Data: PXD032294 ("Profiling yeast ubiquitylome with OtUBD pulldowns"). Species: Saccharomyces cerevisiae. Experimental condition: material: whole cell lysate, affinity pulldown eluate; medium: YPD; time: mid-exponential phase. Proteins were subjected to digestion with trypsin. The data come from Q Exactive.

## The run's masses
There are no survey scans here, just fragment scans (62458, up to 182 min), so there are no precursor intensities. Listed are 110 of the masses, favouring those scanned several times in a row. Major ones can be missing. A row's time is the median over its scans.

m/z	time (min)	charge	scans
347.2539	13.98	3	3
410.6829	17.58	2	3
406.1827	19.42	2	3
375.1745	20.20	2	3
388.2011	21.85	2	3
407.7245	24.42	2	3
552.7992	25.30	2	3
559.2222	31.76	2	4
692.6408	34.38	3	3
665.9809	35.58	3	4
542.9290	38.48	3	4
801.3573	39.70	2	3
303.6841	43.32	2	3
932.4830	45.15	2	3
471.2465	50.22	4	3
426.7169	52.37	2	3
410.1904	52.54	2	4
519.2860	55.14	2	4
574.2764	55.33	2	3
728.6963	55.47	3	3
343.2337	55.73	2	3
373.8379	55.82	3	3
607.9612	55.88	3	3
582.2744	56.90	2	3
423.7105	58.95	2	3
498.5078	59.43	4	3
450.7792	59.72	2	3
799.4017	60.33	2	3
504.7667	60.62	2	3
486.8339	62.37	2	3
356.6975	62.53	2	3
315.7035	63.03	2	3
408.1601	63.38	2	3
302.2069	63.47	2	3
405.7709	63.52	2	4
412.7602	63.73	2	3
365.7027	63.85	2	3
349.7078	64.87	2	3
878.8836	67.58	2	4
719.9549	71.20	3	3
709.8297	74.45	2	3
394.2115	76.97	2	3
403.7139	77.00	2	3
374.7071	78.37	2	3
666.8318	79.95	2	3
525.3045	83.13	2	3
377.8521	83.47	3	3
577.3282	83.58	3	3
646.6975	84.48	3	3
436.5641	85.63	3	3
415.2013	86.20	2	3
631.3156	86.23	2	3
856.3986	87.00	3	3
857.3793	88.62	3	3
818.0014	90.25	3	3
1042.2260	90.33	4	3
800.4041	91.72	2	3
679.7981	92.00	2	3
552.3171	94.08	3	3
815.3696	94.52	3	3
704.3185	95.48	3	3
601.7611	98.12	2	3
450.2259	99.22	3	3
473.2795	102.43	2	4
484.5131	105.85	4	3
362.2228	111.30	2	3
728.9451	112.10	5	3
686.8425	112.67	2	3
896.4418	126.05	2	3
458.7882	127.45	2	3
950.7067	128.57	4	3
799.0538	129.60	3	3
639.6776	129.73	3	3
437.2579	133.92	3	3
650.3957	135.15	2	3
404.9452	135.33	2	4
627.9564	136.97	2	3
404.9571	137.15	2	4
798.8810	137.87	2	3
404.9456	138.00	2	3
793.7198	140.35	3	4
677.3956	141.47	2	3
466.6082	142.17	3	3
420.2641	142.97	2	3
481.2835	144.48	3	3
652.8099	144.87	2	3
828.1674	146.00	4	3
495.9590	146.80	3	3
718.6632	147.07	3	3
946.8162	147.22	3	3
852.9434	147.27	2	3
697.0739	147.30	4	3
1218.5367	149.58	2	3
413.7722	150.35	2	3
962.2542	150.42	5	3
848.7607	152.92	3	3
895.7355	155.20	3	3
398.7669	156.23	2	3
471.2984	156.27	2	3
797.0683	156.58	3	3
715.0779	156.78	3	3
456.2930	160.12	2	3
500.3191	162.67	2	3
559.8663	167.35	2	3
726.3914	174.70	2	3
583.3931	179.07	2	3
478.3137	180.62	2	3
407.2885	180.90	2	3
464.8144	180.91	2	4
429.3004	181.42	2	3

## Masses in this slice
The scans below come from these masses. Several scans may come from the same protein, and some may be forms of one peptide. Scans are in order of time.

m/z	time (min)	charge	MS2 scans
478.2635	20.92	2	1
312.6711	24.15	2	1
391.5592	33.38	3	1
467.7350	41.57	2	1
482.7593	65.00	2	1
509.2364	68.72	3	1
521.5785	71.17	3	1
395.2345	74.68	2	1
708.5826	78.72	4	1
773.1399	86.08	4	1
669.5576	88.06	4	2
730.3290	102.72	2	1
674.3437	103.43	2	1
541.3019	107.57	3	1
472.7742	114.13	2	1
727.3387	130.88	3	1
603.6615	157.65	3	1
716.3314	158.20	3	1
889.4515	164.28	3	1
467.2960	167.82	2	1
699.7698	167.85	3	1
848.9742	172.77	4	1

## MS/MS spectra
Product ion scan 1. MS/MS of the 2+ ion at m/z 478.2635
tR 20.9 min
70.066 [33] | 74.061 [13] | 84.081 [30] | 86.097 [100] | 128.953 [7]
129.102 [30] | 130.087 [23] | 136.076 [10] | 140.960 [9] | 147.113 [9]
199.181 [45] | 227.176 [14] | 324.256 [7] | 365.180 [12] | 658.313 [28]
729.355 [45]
Top candidate: IIAHGESTK
Est. probability: 90%
From: Protein ECM25 (ECM25, P32525)
Annotated peaks: 74.06 -> immonium T; 84.08 -> immonium K-NH3; 86.10 -> immonium L/I; 129.10 -> y1-H2O+; 130.09 -> y1-NH3+; 147.11 -> y1+; 199.18 -> a2+; 227.18 -> b2+; 365.18 -> y7++; 658.31 -> y6+; 729.36 -> y7+

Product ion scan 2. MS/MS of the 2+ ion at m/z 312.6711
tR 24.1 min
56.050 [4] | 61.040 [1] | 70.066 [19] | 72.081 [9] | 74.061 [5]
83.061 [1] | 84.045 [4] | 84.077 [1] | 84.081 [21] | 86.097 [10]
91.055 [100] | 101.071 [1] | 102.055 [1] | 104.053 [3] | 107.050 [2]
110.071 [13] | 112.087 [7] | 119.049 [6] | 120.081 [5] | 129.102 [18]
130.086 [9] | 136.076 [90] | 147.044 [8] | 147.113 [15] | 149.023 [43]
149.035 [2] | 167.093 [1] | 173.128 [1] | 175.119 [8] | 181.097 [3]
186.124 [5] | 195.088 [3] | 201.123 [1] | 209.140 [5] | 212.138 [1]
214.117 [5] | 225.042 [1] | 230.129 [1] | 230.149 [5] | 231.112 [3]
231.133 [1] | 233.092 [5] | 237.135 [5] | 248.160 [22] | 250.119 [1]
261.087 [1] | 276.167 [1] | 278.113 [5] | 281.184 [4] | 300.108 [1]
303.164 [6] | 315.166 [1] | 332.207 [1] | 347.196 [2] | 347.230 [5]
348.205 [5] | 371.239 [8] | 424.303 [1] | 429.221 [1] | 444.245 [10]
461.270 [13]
Top candidate: unknown

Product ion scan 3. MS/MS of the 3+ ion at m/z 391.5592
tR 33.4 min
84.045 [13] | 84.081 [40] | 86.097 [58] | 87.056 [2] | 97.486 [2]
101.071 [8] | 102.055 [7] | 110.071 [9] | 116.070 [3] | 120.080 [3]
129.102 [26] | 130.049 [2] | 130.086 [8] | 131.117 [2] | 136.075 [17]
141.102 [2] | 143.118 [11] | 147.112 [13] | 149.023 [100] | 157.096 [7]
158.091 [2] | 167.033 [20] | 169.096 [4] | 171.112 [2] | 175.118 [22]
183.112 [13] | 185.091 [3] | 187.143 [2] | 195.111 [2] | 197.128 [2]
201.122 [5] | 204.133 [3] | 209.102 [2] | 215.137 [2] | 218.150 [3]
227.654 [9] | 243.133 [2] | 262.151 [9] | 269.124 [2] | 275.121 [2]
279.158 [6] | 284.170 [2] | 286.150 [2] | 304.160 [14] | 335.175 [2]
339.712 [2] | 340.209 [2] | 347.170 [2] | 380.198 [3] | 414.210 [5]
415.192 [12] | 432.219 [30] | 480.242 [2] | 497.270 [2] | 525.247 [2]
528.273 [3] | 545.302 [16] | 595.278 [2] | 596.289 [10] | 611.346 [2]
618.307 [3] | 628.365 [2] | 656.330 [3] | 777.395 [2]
Top candidate: KKELELQER
Est. probability: 99%
From: Styryl dye vacuolar localization protein 3 (SVL3, Q03088)
Annotated peaks: 84.05 -> immonium E-H2O; 84.08 -> immonium K-NH3; 86.10 -> immonium L/I; 101.07 -> immonium Q; 102.06 -> immonium E; 129.10 -> b2++; 158.09 -> y1-NH3+; 175.12 -> y1+; 286.15 -> y2-H2O+; 304.16 -> y2+; 414.21 -> y3-H2O+; 415.19 -> y3-NH3+; 432.22 -> y3+; 528.27 -> y4-NH3+; 545.30 -> y4+; 628.37 -> b5+; 656.33 -> y5-H2O+

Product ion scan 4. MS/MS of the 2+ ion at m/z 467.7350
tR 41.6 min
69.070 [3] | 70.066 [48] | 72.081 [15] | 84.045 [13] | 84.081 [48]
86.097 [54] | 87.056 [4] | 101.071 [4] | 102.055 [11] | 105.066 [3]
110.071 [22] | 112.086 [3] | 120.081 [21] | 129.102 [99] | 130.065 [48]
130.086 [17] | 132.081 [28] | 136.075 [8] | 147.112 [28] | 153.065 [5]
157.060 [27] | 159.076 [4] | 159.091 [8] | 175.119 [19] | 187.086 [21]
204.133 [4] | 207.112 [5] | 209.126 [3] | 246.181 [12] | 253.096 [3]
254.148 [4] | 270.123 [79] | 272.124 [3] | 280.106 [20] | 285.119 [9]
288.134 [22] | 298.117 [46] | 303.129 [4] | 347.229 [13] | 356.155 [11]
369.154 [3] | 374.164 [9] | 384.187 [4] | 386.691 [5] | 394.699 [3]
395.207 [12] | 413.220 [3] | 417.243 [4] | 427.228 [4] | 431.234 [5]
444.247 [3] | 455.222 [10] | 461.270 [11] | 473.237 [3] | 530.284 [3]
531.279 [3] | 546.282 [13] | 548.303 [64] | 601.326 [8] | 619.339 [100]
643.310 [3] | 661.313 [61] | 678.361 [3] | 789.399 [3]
Top candidate: EWASNTVK
Est. probability: 99%
From: ER membrane protein complex subunit 5 (EMC5, P40540)
Annotated peaks: 72.08 -> immonium V; 84.05 -> immonium E-H2O; 84.08 -> immonium K-NH3; 87.06 -> immonium N; 102.06 -> a1+; 129.10 -> y1-H2O+; 130.09 -> y1-NH3+; 147.11 -> y1+; 159.09 -> immonium W; 246.18 -> y2+; 285.12 -> int. SNT-H2O; 288.13 -> a2+; 298.12 -> b2-H2O+; 303.13 -> int. SNT; 347.23 -> y3+; 369.15 -> b3-H2O+; 374.16 -> int. ASNT; 394.70 -> y7-NH3++; 444.25 -> y4-NH3+; 461.27 -> y4+; 531.28 -> y5-NH3+; 548.30 -> y5+; 601.33 -> y6-H2O+; 619.34 -> y6+

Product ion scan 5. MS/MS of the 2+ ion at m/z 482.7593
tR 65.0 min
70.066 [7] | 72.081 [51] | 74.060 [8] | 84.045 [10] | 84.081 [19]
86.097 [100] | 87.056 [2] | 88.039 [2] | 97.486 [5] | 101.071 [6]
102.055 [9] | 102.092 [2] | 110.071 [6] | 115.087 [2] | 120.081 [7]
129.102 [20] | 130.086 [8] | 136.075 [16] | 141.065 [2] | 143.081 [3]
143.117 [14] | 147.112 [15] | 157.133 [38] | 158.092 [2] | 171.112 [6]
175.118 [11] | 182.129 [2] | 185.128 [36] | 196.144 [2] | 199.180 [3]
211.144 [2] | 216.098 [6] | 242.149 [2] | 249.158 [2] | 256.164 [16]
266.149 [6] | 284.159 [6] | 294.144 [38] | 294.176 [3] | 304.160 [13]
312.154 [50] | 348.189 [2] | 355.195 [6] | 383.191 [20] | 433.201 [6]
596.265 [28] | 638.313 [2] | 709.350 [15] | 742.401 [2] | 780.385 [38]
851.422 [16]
Top candidate: LAALYEER
Est. probability: 99%
From: Protein ECM25 (ECM25, P32525)
Annotated peaks: 84.05 -> immonium E-H2O; 86.10 -> immonium L/I; 102.06 -> immonium E; 115.09 -> int. AA-CO; 136.08 -> immonium Y; 143.08 -> int. AA; 157.13 -> a2+; 158.09 -> y1-NH3+; 175.12 -> y1+; 185.13 -> b2+; 256.16 -> b3+; 304.16 -> y2+; 348.19 -> int. ALY; 433.20 -> y3+; 596.27 -> y4+; 709.35 -> y5+; 780.39 -> y6+; 851.42 -> y7+

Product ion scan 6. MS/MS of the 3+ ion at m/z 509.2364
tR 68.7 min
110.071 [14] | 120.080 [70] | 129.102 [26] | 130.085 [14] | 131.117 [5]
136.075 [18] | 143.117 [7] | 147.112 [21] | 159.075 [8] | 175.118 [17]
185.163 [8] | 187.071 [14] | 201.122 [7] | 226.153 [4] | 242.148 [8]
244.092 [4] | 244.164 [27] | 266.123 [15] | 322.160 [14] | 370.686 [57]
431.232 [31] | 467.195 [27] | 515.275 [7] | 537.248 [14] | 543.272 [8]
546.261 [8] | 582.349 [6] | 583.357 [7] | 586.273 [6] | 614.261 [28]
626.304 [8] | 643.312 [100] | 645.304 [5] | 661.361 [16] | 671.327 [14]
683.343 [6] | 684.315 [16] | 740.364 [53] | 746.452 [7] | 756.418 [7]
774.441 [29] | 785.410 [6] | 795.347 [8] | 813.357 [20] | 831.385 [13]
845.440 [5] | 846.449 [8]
Top candidate: HQSNFVEFSDSTK
Est. probability: 99%
From: AP-2 complex subunit sigma (APS2, Q00381)
Annotated peaks: 110.07 -> immonium H; 120.08 -> immonium F; 129.10 -> y1-H2O+; 130.09 -> y1-NH3+; 147.11 -> y1+; 266.12 -> b2+; 467.20 -> b4+; 537.25 -> y5+; 586.27 -> a5+; 614.26 -> b5+; 684.32 -> y6+; 795.35 -> y7-H2O+; 813.36 -> y7+

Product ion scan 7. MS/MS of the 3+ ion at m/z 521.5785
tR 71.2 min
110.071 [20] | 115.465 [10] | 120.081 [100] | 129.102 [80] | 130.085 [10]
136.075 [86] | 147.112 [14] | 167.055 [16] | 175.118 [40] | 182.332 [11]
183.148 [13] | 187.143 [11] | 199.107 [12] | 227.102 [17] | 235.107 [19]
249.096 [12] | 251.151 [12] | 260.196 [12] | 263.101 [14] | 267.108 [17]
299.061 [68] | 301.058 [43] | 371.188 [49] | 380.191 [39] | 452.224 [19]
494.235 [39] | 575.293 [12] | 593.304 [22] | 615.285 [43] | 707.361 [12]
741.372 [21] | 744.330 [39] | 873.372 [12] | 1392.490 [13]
Top candidate: EHINVPEEYYNR
Est. probability: 99%
From: Protein ECM25 (ECM25, P32525)
Annotated peaks: 110.07 -> immonium H; 136.08 -> immonium Y; 175.12 -> y1+; 199.11 -> int. PE-CO; 227.10 -> int. PE; 249.10 -> b2-H2O+; 251.15 -> int. HI; 267.11 -> b2+; 380.19 -> b3+; 452.22 -> y3+; 494.24 -> b4+; 575.29 -> b5-H2O+; 593.30 -> b5+; 615.29 -> y4+; 744.33 -> y5+; 873.37 -> y6+

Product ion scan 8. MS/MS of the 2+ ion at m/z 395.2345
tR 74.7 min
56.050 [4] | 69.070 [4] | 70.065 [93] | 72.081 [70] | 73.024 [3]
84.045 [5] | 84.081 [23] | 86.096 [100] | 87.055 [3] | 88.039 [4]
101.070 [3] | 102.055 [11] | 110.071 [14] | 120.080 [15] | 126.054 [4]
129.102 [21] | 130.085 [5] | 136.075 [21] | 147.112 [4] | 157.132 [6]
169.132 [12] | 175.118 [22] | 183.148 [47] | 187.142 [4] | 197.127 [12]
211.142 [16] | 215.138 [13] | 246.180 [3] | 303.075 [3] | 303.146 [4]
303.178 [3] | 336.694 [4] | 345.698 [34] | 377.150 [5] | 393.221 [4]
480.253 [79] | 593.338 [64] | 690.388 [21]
Top candidate: VPLSAFR
Est. probability: 99%
From: Protein IFH1 (IFH1, P39520)
Annotated peaks: 70.07 -> immonium P; 72.08 -> immonium V; 86.10 -> immonium L/I; 120.08 -> immonium F; 169.13 -> a2+; 175.12 -> y1+; 183.15 -> int. PL-CO; 197.13 -> b2+; 211.14 -> int. PL; 336.69 -> y6-H2O++; 345.70 -> y6++; 393.22 -> y3+; 480.25 -> y4+; 593.34 -> y5+; 690.39 -> y6+

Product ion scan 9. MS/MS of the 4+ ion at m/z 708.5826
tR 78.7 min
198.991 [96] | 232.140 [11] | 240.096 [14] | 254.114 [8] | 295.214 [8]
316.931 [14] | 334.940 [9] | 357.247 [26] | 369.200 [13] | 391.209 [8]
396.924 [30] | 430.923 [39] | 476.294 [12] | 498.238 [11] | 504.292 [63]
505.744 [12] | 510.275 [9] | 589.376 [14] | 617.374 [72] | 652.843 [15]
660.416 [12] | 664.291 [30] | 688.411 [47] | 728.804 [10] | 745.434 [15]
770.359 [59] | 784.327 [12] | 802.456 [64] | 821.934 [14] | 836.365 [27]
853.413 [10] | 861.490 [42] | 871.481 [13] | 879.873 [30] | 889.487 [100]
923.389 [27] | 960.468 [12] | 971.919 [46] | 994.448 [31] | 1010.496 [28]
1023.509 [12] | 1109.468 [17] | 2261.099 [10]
Top candidate: RFSIIAGGSPSSSQEAFDSHGNTEHGR
Est. probability: 99%
From: Vacuolar zinc transporter ZRC1 (ZRC1, P20107)
Annotated peaks: 232.14 -> y2+; 369.20 -> y3+; 391.21 -> b3+; 476.29 -> a4+; 498.24 -> y4+; 504.29 -> b4+; 617.37 -> b5+; 660.42 -> a6+; 664.29 -> y12++; 688.41 -> b6+; 728.80 -> y13++; 745.43 -> b7+; 770.36 -> y7+; 784.33 -> y14-NH3++; 802.46 -> b8+; 836.37 -> y15++; 853.41 -> b17-NH3++; 861.49 -> a9+; 871.48 -> b9-H2O+; 879.87 -> y16++; 889.49 -> b9+; 923.39 -> y17++; 971.92 -> y18++; 994.45 -> y9+; 1109.47 -> y10+

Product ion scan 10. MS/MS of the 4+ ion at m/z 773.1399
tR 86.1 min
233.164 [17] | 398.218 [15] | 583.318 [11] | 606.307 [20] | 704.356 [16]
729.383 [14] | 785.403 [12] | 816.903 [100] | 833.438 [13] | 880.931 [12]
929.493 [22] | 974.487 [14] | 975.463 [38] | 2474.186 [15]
Top candidate: IFHQHGIHSATVQPEFVSGDVNEDIRR via the M+1 peak
Est. probability: 60%
From: Vacuolar zinc transporter ZRC1 (ZRC1, P20107), if the peptide is right
Annotated peaks: 233.16 -> a2+; 398.22 -> b3+; 606.31 -> b11-H2O++; 785.40 -> y6-NH3+; 816.90 -> y14++; 833.44 -> b7+; 880.93 -> y15++

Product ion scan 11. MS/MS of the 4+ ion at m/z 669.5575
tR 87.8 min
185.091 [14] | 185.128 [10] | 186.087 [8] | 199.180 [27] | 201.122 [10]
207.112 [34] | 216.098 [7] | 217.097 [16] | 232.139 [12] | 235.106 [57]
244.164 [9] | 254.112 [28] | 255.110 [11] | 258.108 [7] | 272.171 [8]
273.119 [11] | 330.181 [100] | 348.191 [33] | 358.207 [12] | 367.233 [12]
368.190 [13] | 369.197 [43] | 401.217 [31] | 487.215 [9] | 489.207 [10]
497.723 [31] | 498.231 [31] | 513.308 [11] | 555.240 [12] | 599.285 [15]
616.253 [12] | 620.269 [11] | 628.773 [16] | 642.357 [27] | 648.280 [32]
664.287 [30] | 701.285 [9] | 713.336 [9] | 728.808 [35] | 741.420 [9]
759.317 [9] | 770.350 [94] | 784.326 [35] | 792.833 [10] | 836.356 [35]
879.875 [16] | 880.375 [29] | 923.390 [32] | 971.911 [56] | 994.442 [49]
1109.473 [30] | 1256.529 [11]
Against scan 9, this peptide measures about 156.10 Da lighter. Recurring here: that scan's y9+, y10+, y12++, y13++, y15++, y16++, y17++ and y18++. Shifted by that mass: scan 9's b3+ to 235.11 (b2+ here), b4+ to 348.19 (b3+ here).
Top candidate: FSIIAGGSPSSSQEAFDSHGNTEHGR
Est. probability: 99%
From: Vacuolar zinc transporter ZRC1 (ZRC1, P20107)
Annotated peaks: 185.09 -> int. SP; 185.13 -> int. IA; 186.09 -> int. AGG; 201.12 -> int. SI; 207.11 -> a2+; 216.10 -> int. SQ; 217.10 -> b2-H2O+; 232.14 -> y2+; 235.11 -> b2+; 255.11 -> int. GNT-H2O; 258.11 -> int. QE; 273.12 -> int. GNT; 330.18 -> b3-H2O+; 348.19 -> b3+; 369.20 -> y3+; 487.22 -> int. PSSSQ; 489.21 -> y9-NH3++; 497.72 -> y9++; 555.24 -> y10++; 599.29 -> y5+; 616.25 -> int. PSSSQE; 620.27 -> y11-NH3++; 628.77 -> y11++; 648.28 -> y18+++; 664.29 -> y12++; 713.34 -> y6+; 728.81 -> y13++; 770.35 -> y7+; 784.33 -> y14-NH3++; 792.83 -> y14++; 836.36 -> y15++; 879.88 -> y16++; 880.38 -> y16++ iso1; 923.39 -> y17++; 971.91 -> y18++; 994.44 -> y9+; 1109.47 -> y10+; 1256.53 -> y11+

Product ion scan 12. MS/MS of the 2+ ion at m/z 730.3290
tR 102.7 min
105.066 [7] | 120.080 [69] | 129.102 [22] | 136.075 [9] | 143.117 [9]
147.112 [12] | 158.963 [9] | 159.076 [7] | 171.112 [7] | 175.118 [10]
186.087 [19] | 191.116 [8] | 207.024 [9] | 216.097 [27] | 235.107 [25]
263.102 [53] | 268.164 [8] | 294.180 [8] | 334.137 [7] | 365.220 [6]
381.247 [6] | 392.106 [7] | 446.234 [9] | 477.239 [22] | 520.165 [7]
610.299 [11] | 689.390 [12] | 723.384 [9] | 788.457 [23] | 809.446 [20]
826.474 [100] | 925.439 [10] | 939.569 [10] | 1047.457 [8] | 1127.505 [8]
Top candidate: FDANSSDINMAFK
Est. probability: 99%
From: Importin beta SMX1 (SXM1, Q04175)
Annotated peaks: 120.08 -> immonium F; 129.10 -> y1-H2O+; 147.11 -> y1+; 235.11 -> a2+; 263.10 -> b2+; 294.18 -> y2+; 334.14 -> b3+; 365.22 -> y3+; 610.30 -> y5+; 723.38 -> y6+; 925.44 -> y8+
Likely interfering peptide: GC(mmts)GQQIPGLINNAK, charge 2, m/z 729.86; its peaks: 207.02 -> b2+; 392.11 -> b4+; 446.23 -> y4+; 520.17 -> b5+; 826.47 -> y8+

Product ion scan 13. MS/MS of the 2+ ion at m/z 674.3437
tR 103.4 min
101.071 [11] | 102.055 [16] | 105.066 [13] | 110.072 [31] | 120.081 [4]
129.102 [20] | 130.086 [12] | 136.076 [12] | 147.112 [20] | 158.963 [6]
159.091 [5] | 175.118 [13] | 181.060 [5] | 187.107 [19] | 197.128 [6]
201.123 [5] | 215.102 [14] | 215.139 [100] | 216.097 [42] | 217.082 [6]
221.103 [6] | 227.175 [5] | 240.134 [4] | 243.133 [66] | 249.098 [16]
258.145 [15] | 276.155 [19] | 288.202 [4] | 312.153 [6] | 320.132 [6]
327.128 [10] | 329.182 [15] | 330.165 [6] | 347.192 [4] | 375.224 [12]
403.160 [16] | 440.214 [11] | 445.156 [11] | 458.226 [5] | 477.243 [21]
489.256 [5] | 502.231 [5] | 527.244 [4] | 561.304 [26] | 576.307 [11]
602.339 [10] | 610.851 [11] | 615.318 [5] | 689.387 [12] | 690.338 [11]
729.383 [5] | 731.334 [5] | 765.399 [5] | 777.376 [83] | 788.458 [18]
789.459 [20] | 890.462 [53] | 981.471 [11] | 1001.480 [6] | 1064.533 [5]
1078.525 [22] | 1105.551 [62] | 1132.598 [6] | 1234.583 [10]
Top candidate: LESQISEWVEK
Est. probability: 99%
From: Methionine--tRNA ligase, cytoplasmic (MES1, P00958)
Annotated peaks: 101.07 -> immonium Q; 102.06 -> immonium E; 129.10 -> y1-H2O+; 130.09 -> y1-NH3+; 147.11 -> y1+; 159.09 -> immonium W; 201.12 -> int. IS; 215.14 -> a2+; 216.10 -> int. SQ; 217.08 -> int. ES; 243.13 -> b2+; 258.15 -> y2-H2O+; 276.16 -> y2+; 312.15 -> b3-H2O+; 329.18 -> int. SQI; 330.17 -> b3+; 375.22 -> y3+; 403.16 -> int. SEW; 440.21 -> b4-H2O+; 458.23 -> b4+; 502.23 -> int. SEWV; 561.30 -> y4+; 690.34 -> y5+; 777.38 -> y6+; 890.46 -> y7+; 1105.55 -> y9+; 1234.58 -> y10+
Likely interfering peptide: QHAFAHIESHLDKTPSEYIQWR, charge 4, m/z 674.09; its peaks: 175.12 -> y1+; 489.26 -> y3+; 602.34 -> y4+; 765.40 -> y5+; 981.47 -> y7+; 1078.53 -> y8+

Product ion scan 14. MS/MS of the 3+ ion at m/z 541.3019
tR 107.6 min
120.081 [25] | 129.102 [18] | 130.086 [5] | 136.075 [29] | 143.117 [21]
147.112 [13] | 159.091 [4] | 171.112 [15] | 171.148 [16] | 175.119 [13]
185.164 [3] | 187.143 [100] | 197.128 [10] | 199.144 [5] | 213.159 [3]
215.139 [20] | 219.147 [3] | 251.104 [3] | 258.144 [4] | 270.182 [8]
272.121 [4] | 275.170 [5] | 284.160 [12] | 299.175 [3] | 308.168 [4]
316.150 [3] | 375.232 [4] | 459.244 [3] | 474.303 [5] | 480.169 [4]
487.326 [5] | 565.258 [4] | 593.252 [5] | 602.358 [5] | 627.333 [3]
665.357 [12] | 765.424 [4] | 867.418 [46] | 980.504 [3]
Top candidate: none found

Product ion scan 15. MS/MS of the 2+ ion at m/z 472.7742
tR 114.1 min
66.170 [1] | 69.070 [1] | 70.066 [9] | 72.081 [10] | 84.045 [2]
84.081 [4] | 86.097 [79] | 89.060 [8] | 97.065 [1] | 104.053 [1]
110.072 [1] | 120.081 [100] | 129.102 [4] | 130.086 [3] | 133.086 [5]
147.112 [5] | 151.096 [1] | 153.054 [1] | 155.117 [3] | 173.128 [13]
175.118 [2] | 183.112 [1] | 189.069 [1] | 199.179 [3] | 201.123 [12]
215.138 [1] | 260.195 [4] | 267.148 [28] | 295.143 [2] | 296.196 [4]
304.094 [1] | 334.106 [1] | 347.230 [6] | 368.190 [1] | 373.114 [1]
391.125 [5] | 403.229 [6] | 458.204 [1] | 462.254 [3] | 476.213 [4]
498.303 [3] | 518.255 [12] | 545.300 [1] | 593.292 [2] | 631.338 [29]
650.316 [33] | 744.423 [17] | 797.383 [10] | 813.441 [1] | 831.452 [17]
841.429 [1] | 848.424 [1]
Top candidate: LSILDRLD
Est. probability: 99%
From: AP-2 complex subunit sigma (APS2, Q00381)
Annotated peaks: 86.10 -> immonium L/I; 173.13 -> a2+; 183.11 -> b2-H2O+; 201.12 -> b2+; 296.20 -> b3-H2O+; 403.23 -> y3+; 498.30 -> int. ILDR; 518.26 -> y4+; 631.34 -> y5+; 744.42 -> y6+; 813.44 -> y7-H2O+; 831.45 -> y7+
Likely interfering peptide: FFGMDSLK, charge 2, m/z 472.73; its peaks: 147.11 -> y1+; 260.20 -> y2+; 295.14 -> b2+; 347.23 -> y3+; 462.25 -> y4+; 593.29 -> y5+; 650.32 -> y6+; 797.38 -> y7+

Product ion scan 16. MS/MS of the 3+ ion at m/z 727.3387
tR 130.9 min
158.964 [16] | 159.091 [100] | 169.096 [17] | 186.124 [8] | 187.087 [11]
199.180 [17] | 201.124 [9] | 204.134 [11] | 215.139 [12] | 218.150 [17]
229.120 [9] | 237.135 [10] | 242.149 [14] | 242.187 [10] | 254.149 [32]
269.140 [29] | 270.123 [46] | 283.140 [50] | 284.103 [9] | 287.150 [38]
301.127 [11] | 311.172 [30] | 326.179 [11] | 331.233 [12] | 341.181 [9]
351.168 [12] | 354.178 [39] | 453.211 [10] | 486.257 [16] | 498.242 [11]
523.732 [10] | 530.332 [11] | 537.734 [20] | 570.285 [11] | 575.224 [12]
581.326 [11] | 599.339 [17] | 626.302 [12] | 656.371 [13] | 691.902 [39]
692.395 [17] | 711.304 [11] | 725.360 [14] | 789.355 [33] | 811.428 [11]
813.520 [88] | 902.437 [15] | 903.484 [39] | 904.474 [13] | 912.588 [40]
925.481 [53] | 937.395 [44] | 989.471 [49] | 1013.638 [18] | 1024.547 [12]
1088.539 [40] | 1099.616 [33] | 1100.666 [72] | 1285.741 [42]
Top candidate: QWWNNPEHVSLYQFM(ox)GK
Est. probability: 99%
From: Methionine--tRNA ligase, cytoplasmic (MES1, P00958)
Annotated peaks: 159.09 -> immonium W; 186.12 -> y2-H2O+; 204.13 -> y2+; 287.15 -> a2+; 351.17 -> y3+; 498.24 -> y4+; 537.73 -> b8-H2O++; 626.30 -> y5+; 711.30 -> b5-H2O+; 725.36 -> y6-CH4SO+; 789.36 -> y6+; 902.44 -> y7+; 937.40 -> b7-H2O+; 989.47 -> y8+; 1024.55 -> y9-CH4SO+; 1088.54 -> y9+

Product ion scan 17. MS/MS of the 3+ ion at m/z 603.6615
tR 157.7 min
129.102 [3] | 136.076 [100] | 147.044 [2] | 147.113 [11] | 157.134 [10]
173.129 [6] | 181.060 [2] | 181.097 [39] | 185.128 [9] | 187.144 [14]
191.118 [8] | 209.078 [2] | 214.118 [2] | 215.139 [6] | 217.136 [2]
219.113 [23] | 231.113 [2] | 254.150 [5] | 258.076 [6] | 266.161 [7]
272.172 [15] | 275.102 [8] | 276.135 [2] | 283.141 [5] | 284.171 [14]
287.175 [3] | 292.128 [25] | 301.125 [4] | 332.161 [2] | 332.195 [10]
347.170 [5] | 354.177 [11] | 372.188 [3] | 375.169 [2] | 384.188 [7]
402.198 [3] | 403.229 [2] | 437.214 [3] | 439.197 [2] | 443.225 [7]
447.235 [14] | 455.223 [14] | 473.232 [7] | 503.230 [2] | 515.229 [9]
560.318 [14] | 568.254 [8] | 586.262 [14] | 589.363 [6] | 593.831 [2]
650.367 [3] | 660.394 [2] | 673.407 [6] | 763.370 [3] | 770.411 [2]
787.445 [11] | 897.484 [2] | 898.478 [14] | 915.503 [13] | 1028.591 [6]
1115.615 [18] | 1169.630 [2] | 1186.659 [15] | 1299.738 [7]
Top candidate: YQFALASLQNLLYHK
Est. probability: 99%
From: Methionine--tRNA ligase, cytoplasmic (MES1, P00958)
Annotated peaks: 129.10 -> y1-H2O+; 136.08 -> immonium Y; 147.11 -> y1+; 157.13 -> int. AL-CO; 185.13 -> int. AL; 191.12 -> int. FA-CO; 219.11 -> int. FA; 266.16 -> y2-H2O+; 275.10 -> b2-NH3+; 276.14 -> int. QF; 284.17 -> y2+; 292.13 -> b2+; 332.20 -> int. FAL; 347.17 -> int. QFA; 439.20 -> b3+; 443.23 -> int. SLQN; 447.24 -> y3+; 560.32 -> y4+; 593.83 -> y10++; 673.41 -> y5+; 763.37 -> b7-H2O+; 770.41 -> y6-NH3+; 787.45 -> y6+; 898.48 -> y7-NH3+; 915.50 -> y7+; 1028.59 -> y8+; 1115.62 -> y9+; 1169.63 -> y10-NH3+; 1186.66 -> y10+; 1299.74 -> y11+

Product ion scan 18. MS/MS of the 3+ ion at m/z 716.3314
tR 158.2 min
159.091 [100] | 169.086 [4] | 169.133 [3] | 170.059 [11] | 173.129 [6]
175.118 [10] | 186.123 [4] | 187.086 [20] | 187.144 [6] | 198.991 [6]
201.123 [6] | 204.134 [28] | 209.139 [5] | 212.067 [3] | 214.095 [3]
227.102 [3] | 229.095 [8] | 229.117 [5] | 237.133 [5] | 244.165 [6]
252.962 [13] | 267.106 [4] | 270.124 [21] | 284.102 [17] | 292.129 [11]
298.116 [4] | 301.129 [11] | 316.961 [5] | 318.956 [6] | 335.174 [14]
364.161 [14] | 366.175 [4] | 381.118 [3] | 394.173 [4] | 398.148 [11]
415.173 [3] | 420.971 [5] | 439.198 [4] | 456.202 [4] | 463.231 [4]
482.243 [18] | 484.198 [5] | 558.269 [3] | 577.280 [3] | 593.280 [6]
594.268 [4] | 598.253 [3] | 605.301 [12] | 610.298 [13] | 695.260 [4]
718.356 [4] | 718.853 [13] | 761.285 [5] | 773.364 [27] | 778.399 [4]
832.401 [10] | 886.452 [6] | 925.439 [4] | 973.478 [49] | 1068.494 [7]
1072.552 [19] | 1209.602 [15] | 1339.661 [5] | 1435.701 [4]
Top candidate: (pyro)-QWWNNPEHVSLYQFMGK
Est. probability: 99%
From: Methionine--tRNA ligase, cytoplasmic (MES1, P00958)
Annotated peaks: 159.09 -> immonium W; 173.13 -> int. SL-CO; 186.12 -> y2-H2O+; 201.12 -> int. SL; 204.13 -> y2+; 209.14 -> int. HV-CO; 227.10 -> int. PE; 229.10 -> int. NN; 237.13 -> int. HV; 267.11 -> int. EH; 270.12 -> a2+; 292.13 -> int. YQ; 298.12 -> b2+; 301.13 -> int. WN; 335.17 -> y3+; 364.16 -> int. PEH; 366.18 -> int. EHV; 415.17 -> int. WNN; 439.20 -> int. YQF; 456.20 -> a3+; 463.23 -> int. PEHV; 482.24 -> y4+; 484.20 -> b3+; 593.28 -> y5-NH3+; 605.30 -> y10++; 610.30 -> y5+; 695.26 -> b5-NH3+; 718.36 -> y12++; 773.36 -> y6+; 832.40 -> y14++; 886.45 -> y7+; 925.44 -> y15++; 973.48 -> y8+; 1072.55 -> y9+; 1209.60 -> y10+; 1435.70 -> y12+

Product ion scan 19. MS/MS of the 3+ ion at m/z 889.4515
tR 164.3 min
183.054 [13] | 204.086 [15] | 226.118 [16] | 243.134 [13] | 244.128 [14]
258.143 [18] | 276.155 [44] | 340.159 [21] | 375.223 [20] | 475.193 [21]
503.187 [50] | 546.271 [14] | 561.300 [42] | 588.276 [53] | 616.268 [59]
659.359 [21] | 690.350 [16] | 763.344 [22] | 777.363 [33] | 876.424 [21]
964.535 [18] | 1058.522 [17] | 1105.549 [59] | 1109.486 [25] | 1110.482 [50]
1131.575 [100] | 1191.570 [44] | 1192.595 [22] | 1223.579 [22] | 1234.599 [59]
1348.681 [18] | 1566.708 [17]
Against scan 13, the neutral mass is about 1318.66 Da heavier. The peaks in common include scan 13's y2+, y3+, y4+, y5+, y6+, y9+ and y10+.
Top candidate: YSDHIFLSLDKLESQISEWVEK
Est. probability: 99%
From: Methionine--tRNA ligase, cytoplasmic (MES1, P00958)
Annotated peaks: 243.13 -> int. LE; 244.13 -> int. DK; 258.14 -> y2-H2O+; 276.16 -> y2+; 375.22 -> y3+; 475.19 -> a4+; 503.19 -> b4+; 561.30 -> y4+; 588.28 -> a5+; 616.27 -> b5+; 690.35 -> y5+; 763.34 -> b6+; 777.36 -> y6+; 876.42 -> b7+; 1058.52 -> b9-H2O+; 1105.55 -> y9+; 1191.57 -> b10+; 1234.60 -> y10+

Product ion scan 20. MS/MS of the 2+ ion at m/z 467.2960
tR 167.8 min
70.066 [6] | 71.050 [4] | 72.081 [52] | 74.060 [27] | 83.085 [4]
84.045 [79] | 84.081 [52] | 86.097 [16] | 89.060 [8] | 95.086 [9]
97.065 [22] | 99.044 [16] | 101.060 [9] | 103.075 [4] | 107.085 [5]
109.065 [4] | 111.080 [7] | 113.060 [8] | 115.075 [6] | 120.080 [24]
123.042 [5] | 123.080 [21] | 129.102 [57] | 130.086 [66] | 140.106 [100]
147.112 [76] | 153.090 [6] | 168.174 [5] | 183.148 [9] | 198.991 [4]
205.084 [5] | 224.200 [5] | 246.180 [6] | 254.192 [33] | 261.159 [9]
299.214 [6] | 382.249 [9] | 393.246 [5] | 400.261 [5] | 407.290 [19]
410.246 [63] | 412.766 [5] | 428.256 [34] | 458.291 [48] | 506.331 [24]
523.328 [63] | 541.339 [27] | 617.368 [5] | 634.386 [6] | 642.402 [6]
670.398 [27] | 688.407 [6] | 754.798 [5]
Top candidate: RGLLTFVK
Est. probability: 35%
From: Peroxisomal biogenesis factor 2 (PEX2, P32800), if the peptide is right
Annotated peaks: 72.08 -> immonium V; 74.06 -> immonium T; 84.08 -> immonium K-NH3; 86.10 -> immonium L/I; 120.08 -> immonium F; 129.10 -> y1-H2O+; 130.09 -> y1-NH3+; 147.11 -> y1+; 246.18 -> y2+; 299.21 -> a3+; 393.25 -> y3+; 458.29 -> prec-H2O++; 523.33 -> b5-H2O+; 541.34 -> b5+; 670.40 -> b6-H2O+; 688.41 -> b6+

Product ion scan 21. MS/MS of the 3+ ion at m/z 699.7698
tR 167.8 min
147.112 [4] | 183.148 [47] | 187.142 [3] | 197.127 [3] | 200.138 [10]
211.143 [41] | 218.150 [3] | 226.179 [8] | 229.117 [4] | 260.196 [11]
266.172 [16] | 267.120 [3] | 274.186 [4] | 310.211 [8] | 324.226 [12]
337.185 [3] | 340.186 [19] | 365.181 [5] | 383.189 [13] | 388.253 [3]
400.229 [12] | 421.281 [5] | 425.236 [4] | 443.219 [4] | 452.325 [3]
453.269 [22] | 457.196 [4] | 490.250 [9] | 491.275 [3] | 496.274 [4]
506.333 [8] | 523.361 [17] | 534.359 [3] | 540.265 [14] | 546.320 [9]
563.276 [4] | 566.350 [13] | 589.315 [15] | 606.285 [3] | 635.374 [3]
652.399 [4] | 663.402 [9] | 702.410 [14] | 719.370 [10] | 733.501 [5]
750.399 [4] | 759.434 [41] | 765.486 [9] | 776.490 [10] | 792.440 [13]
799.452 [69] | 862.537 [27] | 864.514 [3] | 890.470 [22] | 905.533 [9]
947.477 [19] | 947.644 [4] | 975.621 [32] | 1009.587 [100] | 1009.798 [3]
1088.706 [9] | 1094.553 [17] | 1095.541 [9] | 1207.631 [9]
Top candidate: AKPLIPIELIPLPIVDDLK
Est. probability: 99%
From: Protein ECM25 (ECM25, P32525)
Annotated peaks: 147.11 -> y1+; 183.15 -> int. PL-CO; 197.13 -> b4-NH3++; 200.14 -> b2+; 211.14 -> int. PL; 229.12 -> int. DL; 260.20 -> y2+; 310.21 -> int. PIV; 324.23 -> int. PLI; 340.19 -> int. PIE; 400.23 -> y7++; 421.28 -> int. PLIP; 425.24 -> int. PIVD; 453.27 -> int. IPIE; 490.25 -> y4+; 506.33 -> b5-NH3+; 523.36 -> b5+; 534.36 -> int. PLIPI; 540.27 -> int. PIVDD; 566.35 -> int. PIELI; 589.32 -> y5+; 635.37 -> int. PLPIVD; 663.40 -> int. PLIPIE; 702.41 -> y6+; 733.50 -> b7+; 799.45 -> y7+; 862.54 -> b8+; 975.62 -> b9+; 1009.59 -> y9+; 1088.71 -> b10+

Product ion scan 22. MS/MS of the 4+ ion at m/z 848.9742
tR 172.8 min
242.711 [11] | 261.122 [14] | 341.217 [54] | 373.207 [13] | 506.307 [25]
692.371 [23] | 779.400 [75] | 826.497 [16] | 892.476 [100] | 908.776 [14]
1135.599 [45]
Top candidate: NILITSALPYVNNVPHLGNIIGSVLSADIFAR via the M+1 peak
Est. probability: 55%
From: Methionine--tRNA ligase, cytoplasmic (MES1, P00958), if the peptide is right
Annotated peaks: 261.12 -> int. PY; 341.22 -> b3+; 373.21 -> int. ITSA; 506.31 -> y4+; 692.37 -> y6+; 779.40 -> y7+; 826.50 -> b8+; 892.48 -> y8+; 1135.60 -> y11+

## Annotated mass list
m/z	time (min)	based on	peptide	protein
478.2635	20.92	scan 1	IIAHGESTK	ECM25
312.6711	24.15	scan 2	not assigned	-
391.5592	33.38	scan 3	KKELELQER	SVL3
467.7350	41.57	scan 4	EWASNTVK	EMC5
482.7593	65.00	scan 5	LAALYEER	ECM25
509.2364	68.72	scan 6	HQSNFVEFSDSTK	APS2
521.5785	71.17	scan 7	EHINVPEEYYNR	ECM25
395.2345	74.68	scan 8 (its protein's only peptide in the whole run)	VPLSAFR	IFH1 (rests on one peptide)
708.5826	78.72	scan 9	RFSIIAGGSPSSSQEAFDSHGNTEHGR	ZRC1
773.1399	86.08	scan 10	IFHQHGIHSATVQPEFVSGDVNEDIRR via the M+1 peak (uncertain)	ZRC1, if the peptide is right
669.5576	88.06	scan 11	FSIIAGGSPSSSQEAFDSHGNTEHGR	ZRC1
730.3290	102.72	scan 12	FDANSSDINMAFK	SXM1
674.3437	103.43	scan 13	LESQISEWVEK	MES1
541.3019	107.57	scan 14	not assigned	-
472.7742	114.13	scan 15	LSILDRLD	APS2
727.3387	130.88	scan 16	QWWNNPEHVSLYQFM(ox)GK	MES1
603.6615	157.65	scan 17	YQFALASLQNLLYHK	MES1
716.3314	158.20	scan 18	(pyro)-QWWNNPEHVSLYQFMGK	MES1
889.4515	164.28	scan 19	YSDHIFLSLDKLESQISEWVEK	MES1
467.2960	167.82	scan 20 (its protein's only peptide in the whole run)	RGLLTFVK (only a guess)	PEX2, if the peptide is right (rests on one peptide)
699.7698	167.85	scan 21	AKPLIPIELIPLPIVDDLK	ECM25
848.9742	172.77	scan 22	NILITSALPYVNNVPHLGNIIGSVLSADIFAR via the M+1 peak (uncertain)	MES1, if the peptide is right

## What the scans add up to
- Scans 1, 5, 7 and 21: 4 peptides of Protein ECM25 (ECM25, P32525). These scans cover residues 171-182, 259-277, 306-314 and 578-585 of its 599 residues.
- Scans 6 and 15: 2 peptides of AP-2 complex subunit sigma (APS2, Q00381). These scans cover residues 49-61 and 140-147 of its 147 residues.
- Scans 9 and 11: 2 peptides of Vacuolar zinc transporter ZRC1 (ZRC1, P20107). These scans cover residues 385-411 of its 442 residues. Scan 10 may belong here too.
- Scans 13, 16, 17, 18 and 19: 4 peptides of Methionine--tRNA ligase, cytoplasmic (MES1, P00958). These scans cover residues 80-94, 378-399 and 470-486 of its 751 residues. Scan 22 may belong here too.